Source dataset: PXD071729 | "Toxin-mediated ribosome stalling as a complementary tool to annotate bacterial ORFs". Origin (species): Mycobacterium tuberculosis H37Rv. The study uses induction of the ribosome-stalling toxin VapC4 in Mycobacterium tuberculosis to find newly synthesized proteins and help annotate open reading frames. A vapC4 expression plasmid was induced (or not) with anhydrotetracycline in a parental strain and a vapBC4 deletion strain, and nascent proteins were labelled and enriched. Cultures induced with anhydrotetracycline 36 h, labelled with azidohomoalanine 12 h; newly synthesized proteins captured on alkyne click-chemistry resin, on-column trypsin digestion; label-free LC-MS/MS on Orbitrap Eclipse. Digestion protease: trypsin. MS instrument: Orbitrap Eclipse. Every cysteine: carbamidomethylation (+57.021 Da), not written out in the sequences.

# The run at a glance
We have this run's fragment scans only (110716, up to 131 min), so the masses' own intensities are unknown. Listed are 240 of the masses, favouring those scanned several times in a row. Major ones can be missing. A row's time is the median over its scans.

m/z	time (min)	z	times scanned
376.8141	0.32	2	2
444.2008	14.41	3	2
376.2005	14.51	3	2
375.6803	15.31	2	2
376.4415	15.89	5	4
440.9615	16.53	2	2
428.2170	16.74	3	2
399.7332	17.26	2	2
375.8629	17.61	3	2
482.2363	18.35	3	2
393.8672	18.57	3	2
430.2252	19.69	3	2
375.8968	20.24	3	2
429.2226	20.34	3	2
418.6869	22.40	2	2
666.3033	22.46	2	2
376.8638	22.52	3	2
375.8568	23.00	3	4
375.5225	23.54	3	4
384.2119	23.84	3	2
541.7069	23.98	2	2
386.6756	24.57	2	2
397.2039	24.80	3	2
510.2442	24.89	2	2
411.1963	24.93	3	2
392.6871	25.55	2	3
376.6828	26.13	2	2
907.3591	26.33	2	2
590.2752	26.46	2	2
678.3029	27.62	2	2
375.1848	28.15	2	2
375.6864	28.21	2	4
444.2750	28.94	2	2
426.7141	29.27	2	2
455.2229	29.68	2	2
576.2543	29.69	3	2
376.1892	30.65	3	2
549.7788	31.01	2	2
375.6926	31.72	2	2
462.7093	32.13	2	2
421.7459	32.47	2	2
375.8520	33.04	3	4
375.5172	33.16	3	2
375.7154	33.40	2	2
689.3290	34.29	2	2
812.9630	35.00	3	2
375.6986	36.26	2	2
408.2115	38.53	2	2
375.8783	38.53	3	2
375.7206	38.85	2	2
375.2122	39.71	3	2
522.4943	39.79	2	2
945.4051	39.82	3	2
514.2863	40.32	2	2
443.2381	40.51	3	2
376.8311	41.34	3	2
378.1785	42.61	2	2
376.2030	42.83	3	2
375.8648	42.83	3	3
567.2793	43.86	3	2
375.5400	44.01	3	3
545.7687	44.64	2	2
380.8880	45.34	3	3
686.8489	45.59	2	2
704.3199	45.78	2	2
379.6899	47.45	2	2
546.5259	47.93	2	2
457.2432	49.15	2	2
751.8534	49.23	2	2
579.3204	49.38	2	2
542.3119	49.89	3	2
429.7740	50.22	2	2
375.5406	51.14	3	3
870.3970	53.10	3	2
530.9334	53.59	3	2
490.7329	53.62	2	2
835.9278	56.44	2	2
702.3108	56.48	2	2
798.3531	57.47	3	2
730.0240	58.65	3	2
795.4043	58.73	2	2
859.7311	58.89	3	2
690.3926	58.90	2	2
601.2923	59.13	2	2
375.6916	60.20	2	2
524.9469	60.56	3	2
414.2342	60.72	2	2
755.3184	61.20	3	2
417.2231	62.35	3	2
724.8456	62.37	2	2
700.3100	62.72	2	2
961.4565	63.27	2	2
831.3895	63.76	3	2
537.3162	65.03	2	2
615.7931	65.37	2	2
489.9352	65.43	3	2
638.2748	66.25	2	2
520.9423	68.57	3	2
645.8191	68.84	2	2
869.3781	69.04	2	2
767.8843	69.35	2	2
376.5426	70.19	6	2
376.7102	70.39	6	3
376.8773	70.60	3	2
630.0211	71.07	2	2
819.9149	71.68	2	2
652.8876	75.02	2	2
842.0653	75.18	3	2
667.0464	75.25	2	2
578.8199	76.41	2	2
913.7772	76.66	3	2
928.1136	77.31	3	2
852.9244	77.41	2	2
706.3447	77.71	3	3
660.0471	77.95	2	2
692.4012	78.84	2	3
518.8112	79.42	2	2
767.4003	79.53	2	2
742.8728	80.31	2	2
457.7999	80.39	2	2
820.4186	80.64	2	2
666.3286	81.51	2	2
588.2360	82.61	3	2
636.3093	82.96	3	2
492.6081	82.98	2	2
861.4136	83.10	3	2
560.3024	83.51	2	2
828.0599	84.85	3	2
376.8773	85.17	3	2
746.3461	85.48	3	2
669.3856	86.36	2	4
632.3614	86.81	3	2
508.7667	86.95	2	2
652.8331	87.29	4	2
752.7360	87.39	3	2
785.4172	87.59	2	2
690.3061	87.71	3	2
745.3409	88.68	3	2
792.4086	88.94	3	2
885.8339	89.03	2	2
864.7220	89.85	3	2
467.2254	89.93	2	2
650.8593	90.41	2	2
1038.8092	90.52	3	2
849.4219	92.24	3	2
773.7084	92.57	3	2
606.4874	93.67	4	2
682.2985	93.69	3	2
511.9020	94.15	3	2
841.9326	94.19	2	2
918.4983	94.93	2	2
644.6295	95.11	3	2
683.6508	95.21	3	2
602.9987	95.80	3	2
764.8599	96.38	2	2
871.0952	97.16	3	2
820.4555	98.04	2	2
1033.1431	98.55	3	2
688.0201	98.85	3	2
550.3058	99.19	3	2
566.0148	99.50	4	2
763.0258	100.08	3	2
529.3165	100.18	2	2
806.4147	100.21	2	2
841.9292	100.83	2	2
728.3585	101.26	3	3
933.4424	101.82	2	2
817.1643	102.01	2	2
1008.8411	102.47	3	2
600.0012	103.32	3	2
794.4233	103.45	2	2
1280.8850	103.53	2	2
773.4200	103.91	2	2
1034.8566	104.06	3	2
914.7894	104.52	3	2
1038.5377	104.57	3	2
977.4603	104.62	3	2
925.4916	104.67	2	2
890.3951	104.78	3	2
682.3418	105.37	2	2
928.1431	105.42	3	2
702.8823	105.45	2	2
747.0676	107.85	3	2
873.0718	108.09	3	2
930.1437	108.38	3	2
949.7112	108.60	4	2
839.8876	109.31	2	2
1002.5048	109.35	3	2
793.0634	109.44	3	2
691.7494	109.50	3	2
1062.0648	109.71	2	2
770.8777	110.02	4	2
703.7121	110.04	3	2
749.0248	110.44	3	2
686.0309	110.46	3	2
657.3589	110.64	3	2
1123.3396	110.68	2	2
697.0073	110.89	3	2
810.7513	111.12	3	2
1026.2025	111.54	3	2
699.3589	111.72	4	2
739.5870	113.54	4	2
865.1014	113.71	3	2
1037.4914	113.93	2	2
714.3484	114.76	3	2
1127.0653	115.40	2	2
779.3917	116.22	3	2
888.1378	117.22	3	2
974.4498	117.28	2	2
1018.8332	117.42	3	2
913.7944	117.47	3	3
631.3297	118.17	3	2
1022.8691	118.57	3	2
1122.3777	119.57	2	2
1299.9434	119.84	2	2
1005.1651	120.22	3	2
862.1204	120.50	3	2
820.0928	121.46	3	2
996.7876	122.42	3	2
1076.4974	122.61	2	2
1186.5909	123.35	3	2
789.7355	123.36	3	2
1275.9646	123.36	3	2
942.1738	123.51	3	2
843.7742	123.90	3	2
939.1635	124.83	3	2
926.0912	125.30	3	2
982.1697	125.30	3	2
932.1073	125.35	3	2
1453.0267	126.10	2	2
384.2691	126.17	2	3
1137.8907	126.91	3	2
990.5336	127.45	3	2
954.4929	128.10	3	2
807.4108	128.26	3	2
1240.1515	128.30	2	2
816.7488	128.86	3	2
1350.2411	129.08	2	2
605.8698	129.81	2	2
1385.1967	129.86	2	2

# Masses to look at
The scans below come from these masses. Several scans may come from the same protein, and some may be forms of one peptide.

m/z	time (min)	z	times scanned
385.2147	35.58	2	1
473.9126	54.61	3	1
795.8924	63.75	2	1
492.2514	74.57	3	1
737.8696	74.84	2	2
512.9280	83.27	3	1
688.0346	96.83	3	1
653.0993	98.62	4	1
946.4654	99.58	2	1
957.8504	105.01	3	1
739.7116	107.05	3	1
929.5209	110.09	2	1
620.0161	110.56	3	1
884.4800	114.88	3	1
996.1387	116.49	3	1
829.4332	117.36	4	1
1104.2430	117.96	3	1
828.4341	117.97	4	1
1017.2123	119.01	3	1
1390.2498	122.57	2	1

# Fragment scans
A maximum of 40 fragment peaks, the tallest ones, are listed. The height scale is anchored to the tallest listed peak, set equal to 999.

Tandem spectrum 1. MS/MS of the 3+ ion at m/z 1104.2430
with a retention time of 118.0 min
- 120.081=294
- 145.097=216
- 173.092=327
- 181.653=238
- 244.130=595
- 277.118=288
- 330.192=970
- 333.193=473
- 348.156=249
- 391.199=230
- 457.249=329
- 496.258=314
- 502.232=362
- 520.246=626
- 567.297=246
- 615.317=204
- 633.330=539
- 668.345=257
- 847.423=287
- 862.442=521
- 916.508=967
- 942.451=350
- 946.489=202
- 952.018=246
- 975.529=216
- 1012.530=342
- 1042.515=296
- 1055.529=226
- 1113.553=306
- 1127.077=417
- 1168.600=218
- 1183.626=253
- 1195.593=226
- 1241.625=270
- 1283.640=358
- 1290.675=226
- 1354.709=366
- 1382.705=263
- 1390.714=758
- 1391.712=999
Call: TAAFEIVDVLGTAPDVHALPVGNAGNITAYWK [0.90]
From: Threonine synthase (thrC, P9WG59)
Explained peaks: y13 iso1 (1391.712); y13 (1390.714); b5 (520.246); b3 (244.130); b6 (633.330); y2 (333.193); b5-H2O (502.232); b2 (173.092); y3 (496.258); immonium F (120.081); internal-FE (277.118); b8 (847.423); y5 (668.345); internal-AFE (348.156); y4 (567.297); b19-H2O++ (952.018); b4 (391.199); a2 (145.097); b6-H2O (615.317); b9 (946.489)

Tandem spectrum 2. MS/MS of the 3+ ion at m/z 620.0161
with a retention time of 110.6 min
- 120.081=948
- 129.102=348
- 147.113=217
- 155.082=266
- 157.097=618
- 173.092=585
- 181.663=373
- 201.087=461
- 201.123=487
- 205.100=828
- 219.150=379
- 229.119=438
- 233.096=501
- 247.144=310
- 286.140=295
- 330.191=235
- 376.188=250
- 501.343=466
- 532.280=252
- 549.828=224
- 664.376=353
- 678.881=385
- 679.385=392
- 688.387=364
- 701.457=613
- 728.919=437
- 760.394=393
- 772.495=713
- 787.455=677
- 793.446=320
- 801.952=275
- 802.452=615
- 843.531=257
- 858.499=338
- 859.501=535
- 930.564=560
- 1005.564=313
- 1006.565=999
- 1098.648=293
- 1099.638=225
Call: VEGVFVEPASAASIAGLLK [0.99]
From: Threonine synthase (thrC, P9WG59)
Explained peaks: immonium F (120.081); y8 (772.495); y7 (701.457); y10 (930.564); a2 (201.123); y5 (501.343); b2 (229.119); b7 (760.394); y1-H2O (129.102); b3 (286.140); y12 (1098.648); y9 (843.531); b5 (532.280); internal-FVE (376.188); y12++ (549.828); y1 (147.113)

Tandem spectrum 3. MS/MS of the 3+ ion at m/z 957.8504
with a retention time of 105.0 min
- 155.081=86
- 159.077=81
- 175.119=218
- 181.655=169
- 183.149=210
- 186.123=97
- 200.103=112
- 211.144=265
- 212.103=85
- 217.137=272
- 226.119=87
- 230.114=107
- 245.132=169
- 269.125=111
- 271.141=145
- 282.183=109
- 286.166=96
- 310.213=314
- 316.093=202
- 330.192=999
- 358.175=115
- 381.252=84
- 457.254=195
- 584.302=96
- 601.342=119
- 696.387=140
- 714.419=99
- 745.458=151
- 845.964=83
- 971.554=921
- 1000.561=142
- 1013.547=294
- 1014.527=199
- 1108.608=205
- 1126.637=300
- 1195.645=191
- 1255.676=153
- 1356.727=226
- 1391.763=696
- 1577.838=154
Call: MLGTQAAGAAPLVLGEPVSHPETIATAIR [0.90]
From: Threonine synthase (thrC, P9WG59)
Explained peaks: y9 (971.554); y13 (1391.763); internal-PLV (310.213); a2 (217.137); internal-PL (211.144); y1 (175.119); internal-PL-CO (183.149); y10 (1108.608); y11 (1195.645); b2 (245.132); b17 (1577.838); y7 (745.458); internal-QAA (271.141); y19++ (1000.561); y13++ (696.387); internal-GTQA (358.175); internal-QA (200.103); internal-APL (282.183); internal-TQ (230.114); internal-TQ-H2O (212.103); internal-APLV (381.252); y16++ (845.964); internal-GT (159.077)

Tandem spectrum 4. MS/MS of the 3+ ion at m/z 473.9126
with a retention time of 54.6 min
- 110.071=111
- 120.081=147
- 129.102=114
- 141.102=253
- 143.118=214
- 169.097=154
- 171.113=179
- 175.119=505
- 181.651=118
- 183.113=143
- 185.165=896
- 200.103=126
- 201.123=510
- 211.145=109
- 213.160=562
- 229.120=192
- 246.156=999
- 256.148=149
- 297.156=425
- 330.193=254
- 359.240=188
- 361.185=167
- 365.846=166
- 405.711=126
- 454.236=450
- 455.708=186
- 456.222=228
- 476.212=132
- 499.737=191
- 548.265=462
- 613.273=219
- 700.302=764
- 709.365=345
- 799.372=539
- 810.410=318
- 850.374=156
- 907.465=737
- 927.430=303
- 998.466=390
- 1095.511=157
Call: VEGLNPTGSFKDR [0.90]
From: Threonine synthase (thrC, P9WG59)
Explained peaks: y8 (907.465); a2 (201.123); y1 (175.119); y8++ (454.236); y6 (709.365); y7 (810.410); b2 (229.120); immonium F (120.081); y7++ (405.711)
Probable second peptide in the scan: VLLPAQVSHDDAR (3+), giving b2 (213.160); y2 (246.156); y3 (361.185); y4 (476.212); y5 (613.273); y6 (700.302); y7 (799.372); y8 (927.430); y9 (998.466)

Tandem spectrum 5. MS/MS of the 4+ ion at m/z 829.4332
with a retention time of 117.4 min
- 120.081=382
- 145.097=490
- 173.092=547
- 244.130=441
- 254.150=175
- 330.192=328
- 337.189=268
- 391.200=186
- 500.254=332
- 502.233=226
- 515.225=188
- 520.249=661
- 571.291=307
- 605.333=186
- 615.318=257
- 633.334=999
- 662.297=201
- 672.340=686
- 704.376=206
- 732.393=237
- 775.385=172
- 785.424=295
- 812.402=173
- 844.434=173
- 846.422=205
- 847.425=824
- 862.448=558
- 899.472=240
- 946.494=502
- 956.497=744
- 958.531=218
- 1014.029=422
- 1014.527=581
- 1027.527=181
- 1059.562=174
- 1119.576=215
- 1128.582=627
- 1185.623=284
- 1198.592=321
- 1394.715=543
Against scan 1, this peptide measures about 4.00 Da heavier. Shared peaks include that scan's b2, b3, b4, b5, b6, b8 and b9. Moved by the same mass: that scan's y2 to 337.189, y3 to 500.254, y4 to 571.291, y5 to 672.340, y13 to 1394.715.
Call: TAAFEIVDVLGTAPDVHALPVGNAGNITAYW[Trp->Kynurenin]K [0.90]
From: Threonine synthase (thrC, P9WG59)
Explained peaks: b6 (633.334); b8 (847.425); y8 (956.497); y5 (672.340); b5 (520.249); y22++ (1128.582); y19++ iso1 (1014.527); b2 (173.092); y13 (1394.715); b9 (946.494); a2 (145.097); b3 (244.130); y19++ (1014.029); immonium F (120.081); y3 (500.254); y11 (1198.592); y4 (571.291); y6 (785.424); y2 (337.189); b6-H2O (615.318); y7 (899.472); b7 (732.393); b5-H2O (502.233); y22-H2O++ (1119.576); b4 (391.200); a6 (605.333); y9 (1027.527); internal-PVG (254.150)

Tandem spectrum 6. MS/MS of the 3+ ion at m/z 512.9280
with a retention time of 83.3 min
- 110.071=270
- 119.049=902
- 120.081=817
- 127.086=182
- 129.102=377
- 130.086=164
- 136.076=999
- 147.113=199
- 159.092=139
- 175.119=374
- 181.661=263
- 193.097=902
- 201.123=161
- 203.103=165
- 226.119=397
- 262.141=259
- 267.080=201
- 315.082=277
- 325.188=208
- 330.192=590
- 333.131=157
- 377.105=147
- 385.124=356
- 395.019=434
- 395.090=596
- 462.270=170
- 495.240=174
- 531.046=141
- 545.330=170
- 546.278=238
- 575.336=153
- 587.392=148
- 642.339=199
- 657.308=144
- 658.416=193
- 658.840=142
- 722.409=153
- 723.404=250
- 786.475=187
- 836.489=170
Call: GYTEYHQLGLIDK [0.99]
From: Threonine synthase (thrC, P9WG59)
Explained peaks: immonium Y (136.076); a2 (193.097); y1-H2O (129.102); immonium H (110.071); y2 (262.141); y1 (147.113); y6 (658.416); y7 (786.475); y5 (545.330); y8++ (462.270); y1-NH3 (130.086); y11++ (658.840)

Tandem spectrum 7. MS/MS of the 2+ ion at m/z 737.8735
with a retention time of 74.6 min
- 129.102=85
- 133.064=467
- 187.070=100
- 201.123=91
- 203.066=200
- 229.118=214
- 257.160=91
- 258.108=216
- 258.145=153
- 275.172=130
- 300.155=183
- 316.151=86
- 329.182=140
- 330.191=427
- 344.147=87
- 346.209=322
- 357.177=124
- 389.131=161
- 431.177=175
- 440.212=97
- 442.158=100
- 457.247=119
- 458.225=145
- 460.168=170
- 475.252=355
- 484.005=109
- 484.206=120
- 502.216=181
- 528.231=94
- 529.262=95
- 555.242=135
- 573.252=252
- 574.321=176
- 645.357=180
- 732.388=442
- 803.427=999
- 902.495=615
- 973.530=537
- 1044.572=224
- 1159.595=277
Call: SDIDAAVASAVEAQK [0.99]
From: methylmalonate-semialdehyde dehydrogenase (CoA acylating) (mmsA, O53816)
Explained peaks: y8 (803.427); y9 (902.495); y10 (973.530); y7 (732.388); y4 (475.252); y3 (346.209); y12 (1159.595); b6 (573.252); y11 (1044.572); internal-DAA (258.108); internal-DI (229.118); b2 (203.066); internal-IDA (300.155); b5 (502.216); y6 (645.357); y5 (574.321); b4 (431.177); y2-NH3 (258.145); y4-NH3 (458.225); y3-NH3 (329.182); b6-H2O (555.242); y2 (275.172); internal-DAAV (357.177); b5-H2O (484.206); internal-DA (187.070); y2-H2O (257.160); internal-DI-CO (201.123); internal-DID (344.147); b3 (316.151); y1-H2O (129.102)

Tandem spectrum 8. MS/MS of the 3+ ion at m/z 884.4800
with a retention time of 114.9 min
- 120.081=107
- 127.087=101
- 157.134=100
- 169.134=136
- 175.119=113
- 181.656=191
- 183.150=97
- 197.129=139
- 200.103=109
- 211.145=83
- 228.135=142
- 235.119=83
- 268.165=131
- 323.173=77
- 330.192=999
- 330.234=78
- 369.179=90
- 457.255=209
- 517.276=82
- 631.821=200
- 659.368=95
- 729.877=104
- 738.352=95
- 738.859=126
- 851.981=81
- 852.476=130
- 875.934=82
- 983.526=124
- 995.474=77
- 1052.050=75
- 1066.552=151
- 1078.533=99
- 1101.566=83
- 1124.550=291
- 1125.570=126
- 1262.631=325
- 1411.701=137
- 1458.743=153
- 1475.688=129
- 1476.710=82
Call: VQVGMVGVNVPIPVPVAYHTFGGWK [0.60] or something unlisted [0.40]
From: methylmalonate-semialdehyde dehydrogenase (CoA acylating) (mmsA, O53816), if the peptide is right
Explained peaks: y11 (1262.631); y11++ (631.821); y13 (1458.743); b2 (228.135); internal-PVA (268.165); b10 (983.526); immonium F (120.081); y13++ (729.877); y8 (995.474)

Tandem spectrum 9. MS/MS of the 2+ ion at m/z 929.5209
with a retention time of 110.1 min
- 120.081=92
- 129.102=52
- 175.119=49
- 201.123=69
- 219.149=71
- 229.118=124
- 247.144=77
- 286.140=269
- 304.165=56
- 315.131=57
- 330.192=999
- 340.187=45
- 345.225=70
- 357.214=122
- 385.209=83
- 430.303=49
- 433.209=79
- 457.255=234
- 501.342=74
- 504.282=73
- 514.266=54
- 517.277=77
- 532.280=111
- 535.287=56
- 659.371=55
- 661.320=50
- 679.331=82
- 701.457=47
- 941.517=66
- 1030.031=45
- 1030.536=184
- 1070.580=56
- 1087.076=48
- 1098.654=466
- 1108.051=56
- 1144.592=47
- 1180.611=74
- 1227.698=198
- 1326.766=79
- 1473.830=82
The same neutral mass as scan 2, at another charge and at about the same time. Shared peaks include scan 2's b2, b3, b5, y5, y7 and y12.
Call: VEGVFVEPASAASIAGLLK [0.99]
From: Threonine synthase (thrC, P9WG59)
Explained peaks: y12 (1098.654); b3 (286.140); y13 (1227.698); b2 (229.118); a4 (357.214); b5 (532.280); immonium F (120.081); b4 (385.209); y15 (1473.830); internal-EGVF (433.209); y14 (1326.766); y5 (501.342); a5 (504.282); a2 (201.123); internal-GVF (304.165); b5-H2O (514.266); y1-H2O (129.102); y4 (430.303); y7 (701.457)

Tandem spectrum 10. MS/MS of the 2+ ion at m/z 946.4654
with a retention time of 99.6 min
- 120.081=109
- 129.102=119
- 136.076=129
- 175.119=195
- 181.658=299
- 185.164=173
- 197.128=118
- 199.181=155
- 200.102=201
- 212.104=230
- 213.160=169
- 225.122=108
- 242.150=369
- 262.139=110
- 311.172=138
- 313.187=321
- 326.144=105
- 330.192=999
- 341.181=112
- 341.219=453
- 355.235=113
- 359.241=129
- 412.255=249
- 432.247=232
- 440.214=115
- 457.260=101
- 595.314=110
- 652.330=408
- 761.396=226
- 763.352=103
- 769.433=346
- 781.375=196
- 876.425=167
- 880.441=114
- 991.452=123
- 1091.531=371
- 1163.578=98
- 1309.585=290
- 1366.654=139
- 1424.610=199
Call: IIQIDGNFDDCLELAR [0.85] or IQIIDGNFDDCLELAR [0.15]
From: Threonine synthase (thrC, P9WG59)
Explained peaks (top candidate): y11 (1309.585); y6 (761.396); y12 (1424.610); y1 (175.119); y7 (876.425); a2 (199.181); y3 (359.241); y8 (991.452); b3 (355.235); immonium F (120.081)
Probable second peptide in the scan: VLQAIGFAPNVEGYGLDK (2+), giving b2 (213.160); y2 (262.139); b3 (341.219); b4 (412.255); y4 (432.247); y5 (595.314); y6 (652.330); y7 (781.375); y8 (880.441); y10 (1091.531)

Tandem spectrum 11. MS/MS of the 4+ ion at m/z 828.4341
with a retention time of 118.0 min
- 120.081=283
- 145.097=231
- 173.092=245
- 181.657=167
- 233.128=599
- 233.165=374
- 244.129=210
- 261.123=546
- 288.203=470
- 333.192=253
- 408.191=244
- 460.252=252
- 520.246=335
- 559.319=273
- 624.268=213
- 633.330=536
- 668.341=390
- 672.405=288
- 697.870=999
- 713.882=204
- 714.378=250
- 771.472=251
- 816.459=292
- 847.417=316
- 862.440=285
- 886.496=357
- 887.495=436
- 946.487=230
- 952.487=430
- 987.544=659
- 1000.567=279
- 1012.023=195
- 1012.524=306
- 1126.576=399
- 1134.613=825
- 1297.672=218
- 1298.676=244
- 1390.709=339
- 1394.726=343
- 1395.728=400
The same neutral mass as scan 1, in a different charge state and at about the same time. Shared peaks include scan 1's b2, b3, b6, b8, b9, y2, y5 and y13.
Call: TAAFEIVDVLGTAPDVHALPVGNAGNITAYWK [0.90]
From: Threonine synthase (thrC, P9WG59)
Explained peaks: b6 (633.330); y8 (952.487); y22++ (1126.576); y5 (668.341); y13 (1390.709); b8 (847.417); y19++ iso1 (1012.524); immonium F (120.081); y2 (333.192); b7-H2O (714.378); b2 (173.092); a2 (145.097); b9 (946.487); b3 (244.129); y19++ (1012.023)
Probable second peptide in the scan: FLPYFTDVIVGDLR (2+), giving y2 (288.203); y4 (460.252); y5 (559.319); y6 (672.405); y7 (771.472); y8 (886.496); y9 (987.544); y10 (1134.613); y11 (1297.672); y12 (1394.726)

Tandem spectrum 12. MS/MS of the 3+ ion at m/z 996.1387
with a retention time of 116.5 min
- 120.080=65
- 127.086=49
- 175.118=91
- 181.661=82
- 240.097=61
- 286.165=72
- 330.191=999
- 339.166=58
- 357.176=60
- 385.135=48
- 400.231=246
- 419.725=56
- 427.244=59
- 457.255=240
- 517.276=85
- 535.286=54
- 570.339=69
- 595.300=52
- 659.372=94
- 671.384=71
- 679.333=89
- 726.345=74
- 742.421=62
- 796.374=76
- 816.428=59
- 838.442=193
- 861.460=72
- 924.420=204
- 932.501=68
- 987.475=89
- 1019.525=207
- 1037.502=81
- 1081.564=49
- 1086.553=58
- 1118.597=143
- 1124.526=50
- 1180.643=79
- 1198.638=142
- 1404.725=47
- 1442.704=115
Call: NHMIVMPDADLDQAVDALIGAGYGSAGER [0.90]
From: methylmalonate-semialdehyde dehydrogenase (CoA acylating) (mmsA, O53816)
Explained peaks: y10 (924.420); y1 (175.118); y11 (1037.502); y8 (796.374); b6 (726.345); b5 (595.300); b22++ (1124.526)

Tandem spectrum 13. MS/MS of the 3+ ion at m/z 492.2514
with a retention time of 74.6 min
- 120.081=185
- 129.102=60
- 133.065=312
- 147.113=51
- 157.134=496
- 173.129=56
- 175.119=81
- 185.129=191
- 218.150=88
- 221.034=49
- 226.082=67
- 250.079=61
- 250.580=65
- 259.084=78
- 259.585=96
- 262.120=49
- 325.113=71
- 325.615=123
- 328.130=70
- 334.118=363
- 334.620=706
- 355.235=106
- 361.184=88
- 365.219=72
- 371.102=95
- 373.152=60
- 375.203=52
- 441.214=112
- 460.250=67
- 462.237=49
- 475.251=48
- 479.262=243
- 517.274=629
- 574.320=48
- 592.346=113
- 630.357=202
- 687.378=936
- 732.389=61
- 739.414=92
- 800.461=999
The same neutral mass as scan 7, at another charge and at about the same time. The peaks in common include scan 7's y4, y5 and y7.
Call: SDIDAAVASAVEAQK [0.90]
From: methylmalonate-semialdehyde dehydrogenase (CoA acylating) (mmsA, O53816)
Explained peaks: y7 (732.389); y1-H2O (129.102); y1 (147.113); y4 (475.251); y5 (574.320)
Probable second peptide in the scan: AILGIGVGER (2+), giving y1 (175.119); b2 (185.129); b4 (355.235); y3 (361.184); y4 (460.250); y5 (517.274); y6 (630.357); y7 (687.378); y8 (800.461)

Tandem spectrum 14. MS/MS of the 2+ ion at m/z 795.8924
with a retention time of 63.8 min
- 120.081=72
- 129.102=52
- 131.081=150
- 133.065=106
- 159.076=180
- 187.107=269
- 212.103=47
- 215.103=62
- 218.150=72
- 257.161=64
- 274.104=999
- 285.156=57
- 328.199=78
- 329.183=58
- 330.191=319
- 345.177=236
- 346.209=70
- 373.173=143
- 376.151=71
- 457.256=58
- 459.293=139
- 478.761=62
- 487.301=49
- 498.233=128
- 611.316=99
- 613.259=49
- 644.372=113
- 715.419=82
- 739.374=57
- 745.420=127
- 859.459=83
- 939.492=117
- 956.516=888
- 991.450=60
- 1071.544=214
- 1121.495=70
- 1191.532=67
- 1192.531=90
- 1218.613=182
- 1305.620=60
Call: SADVFDPNTGQIQAK [0.99]
From: methylmalonate-semialdehyde dehydrogenase (CoA acylating) (mmsA, O53816)
Explained peaks: b3 (274.104); y9 (956.516); internal-DV-CO (187.107); a4 (345.177); y10 (1071.544); y11 (1218.613); b2 (159.076); a2 (131.081); b4 (373.173); y4 (459.293); internal-PNTGQ (498.233); y7 (745.420); y9-NH3 (939.492); y6 (644.372); internal-PNTGQI (611.316); y8 (859.459); y3-H2O (328.199); immonium F (120.081); y2 (218.150); y3 (346.209); internal-DV (215.103); y9++ (478.761); y3-NH3 (329.183); y1-H2O (129.102); internal-PN (212.103)

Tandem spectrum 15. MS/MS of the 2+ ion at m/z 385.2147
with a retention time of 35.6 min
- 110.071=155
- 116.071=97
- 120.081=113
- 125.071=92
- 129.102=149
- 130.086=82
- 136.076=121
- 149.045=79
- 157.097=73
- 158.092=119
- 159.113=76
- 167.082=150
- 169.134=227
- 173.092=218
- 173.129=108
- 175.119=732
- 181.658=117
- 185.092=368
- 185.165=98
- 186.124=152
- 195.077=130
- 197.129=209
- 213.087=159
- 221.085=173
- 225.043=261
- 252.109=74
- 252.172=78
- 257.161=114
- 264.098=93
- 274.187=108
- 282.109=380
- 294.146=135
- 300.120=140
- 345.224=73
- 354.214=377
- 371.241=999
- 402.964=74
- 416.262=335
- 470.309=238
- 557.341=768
Call: DPSVPVR [0.98]
From: methylmalonate-semialdehyde dehydrogenase (CoA acylating) (mmsA, O53816)
Explained peaks: y3 (371.241); y5 (557.341); y1 (175.119); b3-H2O (282.109); y3-NH3 (354.214); a2 (185.092); y4 (470.309); internal-VP-CO (169.134); internal-VP (197.129); b2 (213.087); b3 (300.120); b2-H2O (195.077); y1-NH3 (158.092); y2-NH3 (257.161); y2 (274.187)

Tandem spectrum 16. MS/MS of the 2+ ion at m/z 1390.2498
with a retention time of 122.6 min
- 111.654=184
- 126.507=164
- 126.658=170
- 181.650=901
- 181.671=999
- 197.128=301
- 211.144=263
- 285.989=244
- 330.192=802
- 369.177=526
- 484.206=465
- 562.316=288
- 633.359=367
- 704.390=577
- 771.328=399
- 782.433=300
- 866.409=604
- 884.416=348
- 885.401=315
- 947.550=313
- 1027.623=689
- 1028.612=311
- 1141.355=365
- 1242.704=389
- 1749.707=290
Call: LPVGDDWTPVTLLEGGTPLIAATNLSK isolated at M+1 [0.90]
From: Threonine synthase (thrC, P9WG59)
Explained peaks: y10 (1027.623); b8-H2O (866.409); y7 (704.390); internal-PVGD (369.177); internal-PVGDD (484.206); y13 (1242.704); y6 (633.359); b8 (884.416); y5 (562.316); b2 (211.144)

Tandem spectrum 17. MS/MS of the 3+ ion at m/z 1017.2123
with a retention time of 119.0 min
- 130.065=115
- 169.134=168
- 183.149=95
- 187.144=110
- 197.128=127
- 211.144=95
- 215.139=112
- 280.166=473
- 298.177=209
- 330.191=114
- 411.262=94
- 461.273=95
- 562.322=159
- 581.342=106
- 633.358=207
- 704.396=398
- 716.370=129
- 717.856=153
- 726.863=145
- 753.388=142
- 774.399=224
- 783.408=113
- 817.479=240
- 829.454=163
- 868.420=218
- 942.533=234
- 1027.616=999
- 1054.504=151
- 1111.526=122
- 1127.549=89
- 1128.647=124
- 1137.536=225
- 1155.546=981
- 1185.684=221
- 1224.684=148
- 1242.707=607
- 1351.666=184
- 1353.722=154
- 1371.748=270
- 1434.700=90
Call: DRLPVGDDWTPVTLLEGGTPLIAATNLSK [0.99]
From: Threonine synthase (thrC, P9WG59)
Explained peaks: y10 (1027.616); b10 (1155.546); y13 (1242.707); internal-TPV-H2O (280.166); y7 (704.396); y14 (1371.748); y8 (817.479); b10-H2O (1137.536); b14-H2O++ (774.399); y12 (1185.684); b8 (868.420); internal-TPV (298.177); y6 (633.358); b12 (1351.666); internal-PV-CO (169.134); y5 (562.322); b13-H2O++ (717.856); b9 (1054.504); b13++ (726.863); b7 (753.388); internal-PV (197.128); b14++ (783.408); internal-TL (215.139); internal-TL-CO (187.144); b5 (581.342); y4 (461.273); internal-LP (211.144); internal-LP-CO (183.149); internal-PVTL (411.262); b13-H2O (1434.700); a10 (1127.549)

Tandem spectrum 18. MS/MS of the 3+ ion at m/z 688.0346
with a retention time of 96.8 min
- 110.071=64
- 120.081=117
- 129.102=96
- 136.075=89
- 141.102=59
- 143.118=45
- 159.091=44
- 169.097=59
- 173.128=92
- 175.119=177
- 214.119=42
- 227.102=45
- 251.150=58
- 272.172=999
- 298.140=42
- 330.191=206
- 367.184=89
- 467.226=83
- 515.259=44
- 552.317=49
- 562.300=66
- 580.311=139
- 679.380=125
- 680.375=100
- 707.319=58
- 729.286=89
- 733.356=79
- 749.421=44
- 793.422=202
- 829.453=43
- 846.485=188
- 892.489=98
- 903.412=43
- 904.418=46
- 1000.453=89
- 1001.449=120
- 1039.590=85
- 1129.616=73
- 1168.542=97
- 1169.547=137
Call: TVPPTATHQPWPGVIAAYR [0.60] or something unlisted [0.40]
From: Threonine synthase (thrC, P9WG59), if the peptide is right
Explained peaks: y8 (846.485); y1 (175.119); a2 (173.128); immonium Y (136.075); y10 (1129.616); immonium H (110.071); y7 (749.421); immonium W (159.091); y8-NH3 (829.453)
Probable second peptide in the scan: HLDTIVNVPAPSWDAGDPR (3+), giving b2 (251.150); y2 (272.172); b4 (467.226); y5 (515.259); b5 (580.311); b6 (679.380); b7 (793.422); b8 (892.489); y9 (1000.453); y11 (1168.542)

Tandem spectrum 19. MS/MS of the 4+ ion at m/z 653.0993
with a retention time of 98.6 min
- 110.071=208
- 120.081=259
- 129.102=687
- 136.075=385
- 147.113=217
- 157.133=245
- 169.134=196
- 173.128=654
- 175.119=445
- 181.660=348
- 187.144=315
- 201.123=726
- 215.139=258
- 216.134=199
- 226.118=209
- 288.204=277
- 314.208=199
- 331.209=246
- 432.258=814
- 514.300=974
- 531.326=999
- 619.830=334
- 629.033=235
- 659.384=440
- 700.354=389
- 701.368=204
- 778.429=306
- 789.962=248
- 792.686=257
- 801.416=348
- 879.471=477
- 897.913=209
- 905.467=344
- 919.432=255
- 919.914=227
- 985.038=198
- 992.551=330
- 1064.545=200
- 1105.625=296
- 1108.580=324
Call: AGPALACGNAFVLKPSERDPSVPVR isolated at M+1 [0.60] or something unlisted [0.40]
From: methylmalonate-semialdehyde dehydrogenase (CoA acylating) (mmsA, O53816), if the peptide is right
Explained peaks: y1 (175.119); y11++ (619.830); immonium F (120.081); y14++ (789.962); b3 (226.118); y19++ (1064.545)

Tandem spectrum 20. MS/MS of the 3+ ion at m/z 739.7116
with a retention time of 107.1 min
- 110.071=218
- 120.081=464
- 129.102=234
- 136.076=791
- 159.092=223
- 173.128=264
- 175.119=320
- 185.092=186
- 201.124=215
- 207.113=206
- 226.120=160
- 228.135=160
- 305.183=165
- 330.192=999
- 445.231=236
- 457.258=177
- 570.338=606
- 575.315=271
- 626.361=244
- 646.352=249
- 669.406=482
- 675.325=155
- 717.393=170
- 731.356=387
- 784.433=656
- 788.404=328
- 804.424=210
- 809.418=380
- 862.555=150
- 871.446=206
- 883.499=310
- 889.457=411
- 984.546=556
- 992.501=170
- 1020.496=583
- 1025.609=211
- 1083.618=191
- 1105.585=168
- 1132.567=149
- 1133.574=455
Call: AVGFVGSSDIAQYIYAGAAATGK [0.90]
From: methylmalonate-semialdehyde dehydrogenase (CoA acylating) (mmsA, O53816)
Explained peaks: immonium Y (136.076); immonium F (120.081); y9 (809.418); y7 (575.315); y8 (646.352); y1-H2O (129.102); y3 (305.183); b3 (228.135); b12 (1132.567)

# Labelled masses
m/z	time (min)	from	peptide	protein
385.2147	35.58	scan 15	DPSVPVR	mmsA
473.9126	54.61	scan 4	VEGLNPTGSFKDR	thrC
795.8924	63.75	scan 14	SADVFDPNTGQIQAK	mmsA
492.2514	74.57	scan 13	SDIDAAVASAVEAQK	mmsA
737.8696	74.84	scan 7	SDIDAAVASAVEAQK	mmsA
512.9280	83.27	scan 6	GYTEYHQLGLIDK	thrC
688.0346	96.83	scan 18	TVPPTATHQPWPGVIAAYR (uncertain)	thrC, if the peptide is right
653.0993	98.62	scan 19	AGPALACGNAFVLKPSERDPSVPVR isolated at M+1 (uncertain)	mmsA, if the peptide is right
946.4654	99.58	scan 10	IIQIDGNFDDCLELAR	thrC
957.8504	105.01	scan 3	MLGTQAAGAAPLVLGEPVSHPETIATAIR	thrC
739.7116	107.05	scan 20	AVGFVGSSDIAQYIYAGAAATGK	mmsA
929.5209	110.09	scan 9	VEGVFVEPASAASIAGLLK	thrC
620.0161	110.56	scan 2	VEGVFVEPASAASIAGLLK	thrC
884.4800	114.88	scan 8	VQVGMVGVNVPIPVPVAYHTFGGWK (uncertain)	mmsA, if the peptide is right
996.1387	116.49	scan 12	NHMIVMPDADLDQAVDALIGAGYGSAGER	mmsA
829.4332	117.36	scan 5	TAAFEIVDVLGTAPDVHALPVGNAGNITAYW[Trp->Kynurenin]K	thrC
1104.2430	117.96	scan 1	TAAFEIVDVLGTAPDVHALPVGNAGNITAYWK	thrC
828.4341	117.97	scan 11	TAAFEIVDVLGTAPDVHALPVGNAGNITAYWK	thrC
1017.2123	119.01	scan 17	DRLPVGDDWTPVTLLEGGTPLIAATNLSK	thrC
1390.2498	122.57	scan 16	LPVGDDWTPVTLLEGGTPLIAATNLSK isolated at M+1	thrC

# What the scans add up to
- Scans 1, 2, 3, 4, 5, 6, 9, 10, 11, 16 and 17: 8 peptides of Threonine synthase (thrC, P9WG59). These scans cover residues 21-49, 59-71, 135-150, 175-219, 223-251 and 290-308 of its 360 residues. Scan 18 may belong here too.
- Scans 7, 12, 13, 14, 15 and 20: 5 peptides of methylmalonate-semialdehyde dehydrogenase (CoA acylating) (mmsA, O53816). These scans cover residues 21-35, 42-56, 179-185, 221-243 and 253-281 of its 510 residues. Scans 8 and 19 may belong here too.